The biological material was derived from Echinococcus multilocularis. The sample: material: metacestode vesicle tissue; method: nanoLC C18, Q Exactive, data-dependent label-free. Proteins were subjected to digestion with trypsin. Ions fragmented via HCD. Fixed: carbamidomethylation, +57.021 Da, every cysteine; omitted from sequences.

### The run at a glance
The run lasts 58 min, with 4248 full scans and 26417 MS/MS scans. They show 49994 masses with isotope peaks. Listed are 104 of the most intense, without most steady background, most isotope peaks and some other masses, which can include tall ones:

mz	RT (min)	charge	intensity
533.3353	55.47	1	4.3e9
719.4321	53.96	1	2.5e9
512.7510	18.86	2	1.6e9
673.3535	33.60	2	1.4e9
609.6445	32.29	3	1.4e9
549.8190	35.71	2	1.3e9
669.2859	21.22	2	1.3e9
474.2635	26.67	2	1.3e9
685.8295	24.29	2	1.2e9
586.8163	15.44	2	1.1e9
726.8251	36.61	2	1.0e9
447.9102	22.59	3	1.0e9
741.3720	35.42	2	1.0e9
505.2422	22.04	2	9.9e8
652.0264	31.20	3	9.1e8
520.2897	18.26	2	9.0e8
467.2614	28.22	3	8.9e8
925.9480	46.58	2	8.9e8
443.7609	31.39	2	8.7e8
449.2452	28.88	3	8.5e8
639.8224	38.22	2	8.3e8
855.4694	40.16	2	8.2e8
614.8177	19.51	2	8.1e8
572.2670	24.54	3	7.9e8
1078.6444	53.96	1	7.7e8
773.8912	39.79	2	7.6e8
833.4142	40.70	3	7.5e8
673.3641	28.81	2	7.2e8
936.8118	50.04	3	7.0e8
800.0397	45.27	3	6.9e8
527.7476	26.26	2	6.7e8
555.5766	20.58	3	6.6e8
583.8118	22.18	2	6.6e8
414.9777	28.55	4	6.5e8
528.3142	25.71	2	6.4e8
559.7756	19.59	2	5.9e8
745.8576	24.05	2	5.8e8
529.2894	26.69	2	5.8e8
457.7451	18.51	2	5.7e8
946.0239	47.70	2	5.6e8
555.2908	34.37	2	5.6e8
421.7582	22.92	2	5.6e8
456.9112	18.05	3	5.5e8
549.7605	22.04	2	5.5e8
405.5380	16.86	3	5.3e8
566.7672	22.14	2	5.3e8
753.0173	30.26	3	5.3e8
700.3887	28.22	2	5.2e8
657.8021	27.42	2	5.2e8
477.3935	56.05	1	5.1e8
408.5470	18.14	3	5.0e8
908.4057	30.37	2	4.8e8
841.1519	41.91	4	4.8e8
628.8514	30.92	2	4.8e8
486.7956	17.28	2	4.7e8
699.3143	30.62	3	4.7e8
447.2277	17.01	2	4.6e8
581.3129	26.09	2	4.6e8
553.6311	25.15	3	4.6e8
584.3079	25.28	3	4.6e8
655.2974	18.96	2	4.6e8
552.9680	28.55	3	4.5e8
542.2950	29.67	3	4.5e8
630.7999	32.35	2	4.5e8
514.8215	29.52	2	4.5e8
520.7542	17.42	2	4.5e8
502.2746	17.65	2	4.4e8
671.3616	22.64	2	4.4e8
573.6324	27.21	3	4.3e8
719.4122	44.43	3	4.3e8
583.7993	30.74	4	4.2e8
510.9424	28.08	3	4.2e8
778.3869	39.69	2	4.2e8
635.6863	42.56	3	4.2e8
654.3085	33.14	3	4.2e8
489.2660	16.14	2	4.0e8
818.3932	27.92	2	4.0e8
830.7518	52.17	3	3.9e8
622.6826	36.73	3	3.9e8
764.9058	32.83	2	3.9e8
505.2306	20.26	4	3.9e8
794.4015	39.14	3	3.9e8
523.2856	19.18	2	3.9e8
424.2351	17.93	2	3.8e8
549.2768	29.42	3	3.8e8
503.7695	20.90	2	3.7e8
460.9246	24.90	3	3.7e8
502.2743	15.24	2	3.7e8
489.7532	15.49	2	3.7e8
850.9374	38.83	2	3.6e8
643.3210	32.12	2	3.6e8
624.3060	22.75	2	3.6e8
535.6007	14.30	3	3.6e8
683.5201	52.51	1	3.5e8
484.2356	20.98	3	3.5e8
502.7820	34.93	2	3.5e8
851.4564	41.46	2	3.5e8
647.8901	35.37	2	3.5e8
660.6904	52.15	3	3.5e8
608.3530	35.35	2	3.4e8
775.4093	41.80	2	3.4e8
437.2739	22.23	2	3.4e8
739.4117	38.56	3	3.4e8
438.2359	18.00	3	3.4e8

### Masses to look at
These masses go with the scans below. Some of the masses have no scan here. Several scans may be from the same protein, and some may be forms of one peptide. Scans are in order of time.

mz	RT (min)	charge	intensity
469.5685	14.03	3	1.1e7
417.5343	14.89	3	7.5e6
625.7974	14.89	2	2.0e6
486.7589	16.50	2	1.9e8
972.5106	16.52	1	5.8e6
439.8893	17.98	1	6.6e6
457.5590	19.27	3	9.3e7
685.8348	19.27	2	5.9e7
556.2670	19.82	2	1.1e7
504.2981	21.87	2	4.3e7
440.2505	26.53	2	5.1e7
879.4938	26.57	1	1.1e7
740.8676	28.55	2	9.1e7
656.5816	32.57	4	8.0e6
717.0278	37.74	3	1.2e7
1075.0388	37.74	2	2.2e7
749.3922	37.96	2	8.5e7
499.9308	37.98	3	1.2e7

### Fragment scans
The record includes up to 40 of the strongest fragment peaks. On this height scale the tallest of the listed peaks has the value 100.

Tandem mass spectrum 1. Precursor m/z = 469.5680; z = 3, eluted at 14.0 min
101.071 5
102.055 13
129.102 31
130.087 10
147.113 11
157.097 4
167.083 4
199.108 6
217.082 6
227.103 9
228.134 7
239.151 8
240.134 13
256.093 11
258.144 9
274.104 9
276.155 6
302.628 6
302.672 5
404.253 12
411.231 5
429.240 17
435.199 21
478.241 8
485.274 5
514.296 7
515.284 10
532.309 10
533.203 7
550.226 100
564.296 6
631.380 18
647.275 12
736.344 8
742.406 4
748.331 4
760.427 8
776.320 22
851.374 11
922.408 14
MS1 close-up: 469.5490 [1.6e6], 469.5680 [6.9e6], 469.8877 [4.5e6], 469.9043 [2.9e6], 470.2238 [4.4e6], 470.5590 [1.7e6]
Candidates, best first:
1. RYDDPEVQKEK (99%)
Fragment ions: 147.11 (y1), 276.16 (y2), 404.25 (y3), 532.31 (y4), 631.38 (y5), 760.43 (y6), 429.24 (y7^2+), 435.20 (b3), 550.23 (b4), 647.28 (b5), 776.32 (b6), 129.10 (y1-H2O), 130.09 (y1-NH3), 258.14 (y2-H2O), 514.30 (y4-H2O), 515.28 (y4-NH3), 742.41 (y6-H2O), 478.24 (y8-NH3^2+), 533.20 (b4-NH3), 748.33 (a6), 199.11 (PE-CO internal), 227.10 (PE internal), 228.13 (VQ internal), 485.27 (EVQK internal), 101.07 (imm Q), 102.06 (imm E)

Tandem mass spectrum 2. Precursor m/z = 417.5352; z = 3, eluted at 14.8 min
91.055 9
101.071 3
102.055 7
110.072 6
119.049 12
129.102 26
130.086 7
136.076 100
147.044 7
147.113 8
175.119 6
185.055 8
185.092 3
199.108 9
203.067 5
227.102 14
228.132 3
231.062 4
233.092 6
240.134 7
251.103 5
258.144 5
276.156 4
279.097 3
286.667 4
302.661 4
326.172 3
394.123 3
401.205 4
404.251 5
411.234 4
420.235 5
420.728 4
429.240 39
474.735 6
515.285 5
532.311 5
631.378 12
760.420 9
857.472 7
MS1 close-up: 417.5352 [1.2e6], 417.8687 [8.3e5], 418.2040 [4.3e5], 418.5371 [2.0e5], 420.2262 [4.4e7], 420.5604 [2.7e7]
Compared with scan 1, the neutral mass is about 156.10 Da lighter. The peaks in common include that scan's y1, y2, y3, y4, y5, y6 and y7^2+. Moved by the same mass: that scan's b3 to 279.10 (b2 here), b4 to 394.12 (b3 here).
Candidates, best first:
1. YDDPEVQKEK (99%)
Fragment ions: 147.11 (y1), 276.16 (y2), 404.25 (y3), 532.31 (y4), 631.38 (y5), 760.42 (y6), 857.47 (y7), 429.24 (y7^2+), 279.10 (b2), 394.12 (b3), 129.10 (y1-H2O), 130.09 (y1-NH3), 258.14 (y2-H2O), 515.29 (y4-NH3), 420.24 (y7-H2O^2+), 420.73 (y7-NH3^2+), 251.10 (a2), 199.11 (PE-CO internal), 203.07 (DD-CO internal), 227.10 (PE internal), 228.13 (VQ internal), 231.06 (DD internal), 326.17 (PEV internal), 101.07 (imm Q), 102.06 (imm E), 136.08 (imm Y)

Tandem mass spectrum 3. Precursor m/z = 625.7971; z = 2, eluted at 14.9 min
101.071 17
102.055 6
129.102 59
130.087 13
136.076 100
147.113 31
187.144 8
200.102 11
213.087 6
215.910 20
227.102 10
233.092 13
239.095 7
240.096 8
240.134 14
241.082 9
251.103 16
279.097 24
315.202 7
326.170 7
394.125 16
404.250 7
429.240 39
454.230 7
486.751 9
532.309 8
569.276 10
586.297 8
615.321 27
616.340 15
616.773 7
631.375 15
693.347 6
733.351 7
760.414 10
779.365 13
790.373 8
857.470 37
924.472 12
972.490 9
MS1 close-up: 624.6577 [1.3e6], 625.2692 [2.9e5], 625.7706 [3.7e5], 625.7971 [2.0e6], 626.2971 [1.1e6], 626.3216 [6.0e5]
Same neutral mass as scan 2, in a different charge state and at about the same time. The peaks in common include scan 2's b3, y1, y3, y4, y5, y6, y7 and y7^2+.
Candidates, best first:
1. YDDPEVQKEK (99%)
Fragment ions: 147.11 (y1), 404.25 (y3), 532.31 (y4), 631.38 (y5), 760.41 (y6), 857.47 (y7), 429.24 (y7^2+), 972.49 (y8), 486.75 (y8^2+), 279.10 (b2), 394.13 (b3), 129.10 (y1-H2O), 130.09 (y1-NH3), 251.10 (a2), 213.09 (DP internal), 227.10 (PE internal), 326.17 (PEV internal), 454.23 (PEVQ internal), 101.07 (imm Q), 102.06 (imm E), 136.08 (imm Y)

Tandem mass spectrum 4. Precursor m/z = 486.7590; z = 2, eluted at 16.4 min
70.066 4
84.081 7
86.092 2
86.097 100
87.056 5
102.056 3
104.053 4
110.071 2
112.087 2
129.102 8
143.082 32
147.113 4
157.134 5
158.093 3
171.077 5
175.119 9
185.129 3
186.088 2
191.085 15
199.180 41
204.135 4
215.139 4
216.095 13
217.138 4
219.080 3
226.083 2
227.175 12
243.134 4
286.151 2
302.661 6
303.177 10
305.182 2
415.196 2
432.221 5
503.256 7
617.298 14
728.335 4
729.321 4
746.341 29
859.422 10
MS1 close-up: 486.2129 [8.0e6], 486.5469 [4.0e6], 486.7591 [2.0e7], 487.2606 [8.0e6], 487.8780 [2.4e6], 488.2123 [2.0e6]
Candidates, best first:
1. ILENAEGAR (99%)
Fragment ions: 175.12 (y1), 303.18 (y3), 432.22 (y4), 503.26 (y5), 617.30 (y6), 746.34 (y7), 859.42 (y8), 227.18 (b2), 158.09 (y1-NH3), 286.15 (y3-NH3), 415.20 (y4-NH3), 728.34 (y7-H2O), 729.32 (y7-NH3), 199.18 (a2), 186.09 (NA internal), 215.14 (LE-CO internal), 243.13 (LE internal), 86.10 (imm L/I), 87.06 (imm N), 102.06 (imm E), 112.09 (imm R-NH3)

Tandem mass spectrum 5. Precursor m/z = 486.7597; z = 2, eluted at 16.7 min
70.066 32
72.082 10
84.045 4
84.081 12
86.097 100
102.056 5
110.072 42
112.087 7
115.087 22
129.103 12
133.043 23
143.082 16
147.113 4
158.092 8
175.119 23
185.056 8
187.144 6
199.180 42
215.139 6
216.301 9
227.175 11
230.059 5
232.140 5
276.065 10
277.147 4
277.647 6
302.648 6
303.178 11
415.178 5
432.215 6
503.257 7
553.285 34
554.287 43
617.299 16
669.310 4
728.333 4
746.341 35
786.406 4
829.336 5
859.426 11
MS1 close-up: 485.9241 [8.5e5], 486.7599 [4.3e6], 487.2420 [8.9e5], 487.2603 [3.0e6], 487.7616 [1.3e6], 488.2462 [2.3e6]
The same precursor as scan 4 and at about the same time. Recurring here: that scan's b2, y1, y3, y4, y5, y6, y7 and y8.
Candidates, best first:
1. ILENAEGAR (99%)
Fragment ions: 175.12 (y1), 303.18 (y3), 432.22 (y4), 503.26 (y5), 617.30 (y6), 746.34 (y7), 859.43 (y8), 227.18 (b2), 158.09 (y1-NH3), 728.33 (y7-H2O), 199.18 (a2), 84.05 (imm E-H2O), 86.10 (imm L/I), 102.06 (imm E), 112.09 (imm R-NH3)

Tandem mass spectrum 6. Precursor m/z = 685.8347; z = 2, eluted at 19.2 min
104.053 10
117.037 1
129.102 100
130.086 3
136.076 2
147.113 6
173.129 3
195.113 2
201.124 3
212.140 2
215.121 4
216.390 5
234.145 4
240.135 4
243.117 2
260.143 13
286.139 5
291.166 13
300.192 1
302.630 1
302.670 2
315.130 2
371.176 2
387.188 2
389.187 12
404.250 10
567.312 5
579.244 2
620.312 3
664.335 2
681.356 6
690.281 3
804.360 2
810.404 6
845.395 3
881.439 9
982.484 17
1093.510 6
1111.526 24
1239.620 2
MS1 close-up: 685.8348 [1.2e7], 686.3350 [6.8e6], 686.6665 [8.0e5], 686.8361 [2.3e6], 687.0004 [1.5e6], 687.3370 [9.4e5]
Candidates, best first:
1. MKETAENYLGSK (99%)
Fragment ions: 147.11 (y1), 234.15 (y2), 291.17 (y3), 404.25 (y4), 567.31 (y5), 681.36 (y6), 810.40 (y7), 881.44 (y8), 982.48 (y9), 1111.53 (y10), 1239.62 (y11), 620.31 (y11^2+), 260.14 (b2), 389.19 (b3), 804.36 (b7), 129.10 (y1-H2O), 130.09 (y1-NH3), 664.34 (y6-NH3), 1093.51 (y10-H2O), 243.12 (b2-NH3), 371.18 (b3-H2O), 315.13 (AEN internal), 104.05 (imm M), 136.08 (imm Y)

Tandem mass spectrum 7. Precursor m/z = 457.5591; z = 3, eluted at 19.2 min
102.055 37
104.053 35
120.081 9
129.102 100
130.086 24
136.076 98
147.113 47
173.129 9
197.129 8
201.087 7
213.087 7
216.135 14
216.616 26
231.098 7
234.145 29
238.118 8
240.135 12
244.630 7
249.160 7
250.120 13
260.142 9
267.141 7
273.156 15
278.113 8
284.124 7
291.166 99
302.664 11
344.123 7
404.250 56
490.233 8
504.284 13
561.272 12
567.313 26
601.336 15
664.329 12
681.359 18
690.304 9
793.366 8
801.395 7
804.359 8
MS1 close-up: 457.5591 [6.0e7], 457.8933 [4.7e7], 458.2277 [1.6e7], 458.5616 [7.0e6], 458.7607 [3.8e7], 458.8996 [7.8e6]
Same neutral mass as scan 6, in a different charge state and at about the same time. Shared peaks include scan 6's b2, b7, y1, y2, y3, y4, y5 and y6.
Candidates, best first:
1. MKETAENYLGSK (99%)
Fragment ions: 147.11 (y1), 234.15 (y2), 291.17 (y3), 404.25 (y4), 567.31 (y5), 681.36 (y6), 260.14 (b2), 490.23 (b4), 561.27 (b5), 804.36 (b7), 129.10 (y1-H2O), 130.09 (y1-NH3), 216.14 (y2-H2O), 273.16 (y3-H2O), 664.33 (y6-NH3), 793.37 (y7-NH3), 201.09 (AE internal), 213.09 (ET-H2O internal), 231.10 (ET internal), 250.12 (NY-CO internal), 278.11 (NY internal), 102.06 (imm E), 104.05 (imm M), 136.08 (imm Y)

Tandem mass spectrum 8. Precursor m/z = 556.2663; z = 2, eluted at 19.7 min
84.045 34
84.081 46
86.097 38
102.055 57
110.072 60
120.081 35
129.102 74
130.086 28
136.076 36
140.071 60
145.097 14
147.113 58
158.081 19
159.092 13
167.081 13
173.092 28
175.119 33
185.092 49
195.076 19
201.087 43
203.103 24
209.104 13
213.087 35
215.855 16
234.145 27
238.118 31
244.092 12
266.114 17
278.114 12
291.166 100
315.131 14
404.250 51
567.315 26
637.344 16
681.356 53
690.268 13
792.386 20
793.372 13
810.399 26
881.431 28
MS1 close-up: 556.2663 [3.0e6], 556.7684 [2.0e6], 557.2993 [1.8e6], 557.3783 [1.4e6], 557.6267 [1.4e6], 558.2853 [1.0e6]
Compared with scan 6, this peptide measures about 259.14 Da lighter. Recurring here: that scan's y1, y2, y3, y4, y5, y6, y7 and y8.
Candidates, best first:
1. ETAENYLGSK (99%)
Fragment ions: 147.11 (y1), 234.15 (y2), 291.17 (y3), 404.25 (y4), 567.32 (y5), 681.36 (y6), 810.40 (y7), 881.43 (y8), 129.10 (y1-H2O), 130.09 (y1-NH3), 792.39 (y7-H2O), 793.37 (y7-NH3), 213.09 (b2-H2O), 690.27 (b6-H2O), 102.06 (a1), 203.10 (a2), 145.10 (TA-CO internal), 173.09 (TA internal), 201.09 (AE internal), 244.09 (EN internal), 278.11 (NY internal), 315.13 (AEN internal), 84.05 (imm E-H2O), 84.08 (imm K-NH3), 86.10 (imm L/I), 136.08 (imm Y)

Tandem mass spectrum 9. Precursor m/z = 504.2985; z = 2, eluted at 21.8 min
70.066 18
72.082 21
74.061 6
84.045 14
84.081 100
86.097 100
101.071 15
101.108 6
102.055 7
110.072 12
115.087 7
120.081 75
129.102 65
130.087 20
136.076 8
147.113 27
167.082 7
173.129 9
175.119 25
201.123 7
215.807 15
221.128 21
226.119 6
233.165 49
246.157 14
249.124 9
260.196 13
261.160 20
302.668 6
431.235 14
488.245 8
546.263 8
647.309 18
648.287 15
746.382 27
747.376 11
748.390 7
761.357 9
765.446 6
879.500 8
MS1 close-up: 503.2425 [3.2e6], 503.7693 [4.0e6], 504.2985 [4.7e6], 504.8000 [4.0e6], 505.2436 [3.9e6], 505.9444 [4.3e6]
Candidates, best first:
1. KNASFSIIK (99%)
Fragment ions: 147.11 (y1), 260.20 (y2), 765.45 (y7), 879.50 (y8), 748.39 (b7), 129.10 (y1-H2O), 130.09 (y1-NH3), 226.12 (b2-NH3), 101.11 (a1), 84.08 (imm K-NH3), 86.10 (imm L/I), 120.08 (imm F)
Further peaks fit a co-eluting peptide: FLVTDQQR (2+, m/z 503.77): 175.12 (y1), 261.16 (b2), 431.24 (y3), 546.26 (y4), 647.31 (y5), 746.38 (y6)

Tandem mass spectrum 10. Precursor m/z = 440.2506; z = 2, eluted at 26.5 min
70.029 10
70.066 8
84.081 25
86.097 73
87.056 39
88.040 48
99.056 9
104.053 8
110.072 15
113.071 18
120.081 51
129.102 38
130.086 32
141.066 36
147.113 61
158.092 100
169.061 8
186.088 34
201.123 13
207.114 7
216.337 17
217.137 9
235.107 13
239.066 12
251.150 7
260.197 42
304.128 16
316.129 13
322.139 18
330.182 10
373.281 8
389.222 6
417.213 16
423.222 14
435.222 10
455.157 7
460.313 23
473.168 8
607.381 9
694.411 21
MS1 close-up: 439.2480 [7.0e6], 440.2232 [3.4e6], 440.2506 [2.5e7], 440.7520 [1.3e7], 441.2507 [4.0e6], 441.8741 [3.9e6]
Candidates, best first:
1. NASFSIIK (99%)
Fragment ions: 147.11 (y1), 260.20 (y2), 373.28 (y3), 460.31 (y4), 607.38 (y5), 694.41 (y6), 186.09 (b2), 129.10 (y1-H2O), 130.09 (y1-NH3), 169.06 (b2-NH3), 87.06 (a1), 158.09 (a2), 201.12 (SI internal), 207.11 (SF-CO internal), 235.11 (SF internal), 304.13 (SFS-H2O internal), 322.14 (SFS internal), 435.22 (SFSI internal), 84.08 (imm K-NH3), 86.10 (imm L/I), 120.08 (imm F)

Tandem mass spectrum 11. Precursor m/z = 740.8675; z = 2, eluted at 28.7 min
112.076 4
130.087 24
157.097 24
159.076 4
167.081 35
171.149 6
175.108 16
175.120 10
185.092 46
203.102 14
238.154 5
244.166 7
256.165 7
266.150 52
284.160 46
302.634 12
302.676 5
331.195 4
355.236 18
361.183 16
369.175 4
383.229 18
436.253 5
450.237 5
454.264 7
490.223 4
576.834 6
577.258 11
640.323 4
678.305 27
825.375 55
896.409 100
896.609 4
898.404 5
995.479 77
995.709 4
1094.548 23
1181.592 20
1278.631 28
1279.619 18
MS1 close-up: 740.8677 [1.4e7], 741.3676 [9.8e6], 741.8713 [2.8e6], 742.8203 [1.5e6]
Candidates, best first:
1. TTPSVVAFTSEGER (99%)
Fragment ions: 175.12 (y1), 361.18 (y3), 490.22 (y4), 577.26 (y5), 678.31 (y6), 825.38 (y7), 896.41 (y8), 995.48 (y9), 1094.55 (y10), 1278.63 (y12), 203.10 (b2), 185.09 (b2-H2O), 369.18 (b4-H2O), 175.11 (a2), 266.15 (PSV-H2O internal), 284.16 (PSV internal), 383.23 (PSVV internal), 454.26 (PSVVA internal)

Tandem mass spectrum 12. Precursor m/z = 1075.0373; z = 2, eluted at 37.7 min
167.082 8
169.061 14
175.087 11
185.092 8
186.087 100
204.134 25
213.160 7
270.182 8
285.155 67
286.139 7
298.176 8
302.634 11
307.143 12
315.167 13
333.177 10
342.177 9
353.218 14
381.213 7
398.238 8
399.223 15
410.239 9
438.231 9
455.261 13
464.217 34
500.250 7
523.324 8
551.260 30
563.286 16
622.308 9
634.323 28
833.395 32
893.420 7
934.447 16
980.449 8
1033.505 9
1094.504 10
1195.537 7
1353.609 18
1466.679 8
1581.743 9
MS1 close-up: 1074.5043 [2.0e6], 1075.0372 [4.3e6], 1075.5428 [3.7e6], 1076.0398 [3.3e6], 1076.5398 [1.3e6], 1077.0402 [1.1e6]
Candidates, best first:
1. GQVIGIDLGTTNSCVAVMEGK (99%)
Fragment ions: 204.13 (y2), 333.18 (y3), 464.22 (y4), 563.29 (y5), 634.32 (y6), 893.42 (y8), 980.45 (y9), 1094.50 (y10), 1195.54 (y11), 1353.61 (y13), 1466.68 (y14), 186.09 (b2), 285.16 (b3), 398.24 (b4), 455.26 (b5), 315.17 (y3-H2O), 169.06 (b2-NH3), 381.21 (b4-NH3), 438.23 (b5-NH3), 213.16 (VI internal), 270.18 (VIG internal), 286.14 (GID internal), 399.22 (IGID internal)

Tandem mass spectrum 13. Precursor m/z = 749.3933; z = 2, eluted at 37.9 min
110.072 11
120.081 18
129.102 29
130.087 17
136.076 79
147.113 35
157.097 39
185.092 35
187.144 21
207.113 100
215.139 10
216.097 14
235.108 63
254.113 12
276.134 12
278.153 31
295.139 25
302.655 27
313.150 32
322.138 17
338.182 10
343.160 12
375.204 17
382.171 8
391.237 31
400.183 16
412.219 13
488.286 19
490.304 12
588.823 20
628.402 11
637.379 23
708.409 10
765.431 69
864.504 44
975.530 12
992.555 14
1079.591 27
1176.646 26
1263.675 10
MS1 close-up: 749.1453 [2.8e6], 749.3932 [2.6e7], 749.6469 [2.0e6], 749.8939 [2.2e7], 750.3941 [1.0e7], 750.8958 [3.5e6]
Candidates, best first:
1. AYSPSQVGAFVLMK (99%)
Fragment ions: 147.11 (y1), 278.15 (y2), 391.24 (y3), 490.30 (y4), 637.38 (y5), 708.41 (y6), 765.43 (y7), 864.50 (y8), 992.56 (y9), 1079.59 (y10), 1176.65 (y11), 588.82 (y11^2+), 1263.68 (y12), 235.11 (b2), 322.14 (b3), 129.10 (y1-H2O), 130.09 (y1-NH3), 975.53 (y9-NH3), 207.11 (a2), 157.10 (VG internal), 185.09 (SP internal), 216.10 (SQ internal), 276.13 (GAF internal), 295.14 (PSQ-H2O internal), 313.15 (PSQ internal), 375.20 (VGAF internal), 400.18 (SPSQ internal), 412.22 (PSQV internal), 120.08 (imm F), 136.08 (imm Y)

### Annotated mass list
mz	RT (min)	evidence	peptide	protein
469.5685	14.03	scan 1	RYDDPEVQKEK	Heat shock protein 70 (A0A068YL31)
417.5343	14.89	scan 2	YDDPEVQKEK	Heat shock protein 70 (A0A068YL31)
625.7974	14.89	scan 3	YDDPEVQKEK	Heat shock protein 70 (A0A068YL31)
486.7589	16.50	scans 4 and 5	ILENAEGAR	Heat shock protein 70 (A0A068YL31)
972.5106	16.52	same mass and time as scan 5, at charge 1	ILENAEGAR	Heat shock protein 70 (A0A068YL31)
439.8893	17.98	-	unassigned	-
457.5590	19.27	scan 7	MKETAENYLGSK	Heat shock protein 70 (A0A068YL31)
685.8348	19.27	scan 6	MKETAENYLGSK	Heat shock protein 70 (A0A068YL31)
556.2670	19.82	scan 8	ETAENYLGSK	Heat shock protein 70 (A0A068YL31)
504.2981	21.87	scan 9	KNASFSIIK	Heat shock protein 70 (A0A068YL31)
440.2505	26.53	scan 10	NASFSIIK	Heat shock protein 70 (A0A068YL31)
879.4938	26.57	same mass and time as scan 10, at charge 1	NASFSIIK	Heat shock protein 70 (A0A068YL31)
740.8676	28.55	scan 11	TTPSVVAFTSEGER	Heat shock protein 70 (A0A068YL31)
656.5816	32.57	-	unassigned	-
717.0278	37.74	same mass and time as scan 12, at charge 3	GQVIGIDLGTTNSCVAVMEGK	Heat shock protein 70 (A0A068YL31)
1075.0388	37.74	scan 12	GQVIGIDLGTTNSCVAVMEGK	Heat shock protein 70 (A0A068YL31)
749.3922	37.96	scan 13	AYSPSQVGAFVLMK	Heat shock protein 70 (A0A068YL31)
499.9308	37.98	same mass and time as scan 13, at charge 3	AYSPSQVGAFVLMK	Heat shock protein 70 (A0A068YL31)

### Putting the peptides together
- Scans 1, 2, 3, 4, 5, 6, 7, 8, 9, 10, 11, 12 and 13: 10 peptides of Heat shock protein 70 (EmuJ_001065400, A0A068YL31). These scans cover residues 30-50, 54-76, 104-123 and 137-162 of its 458 residues.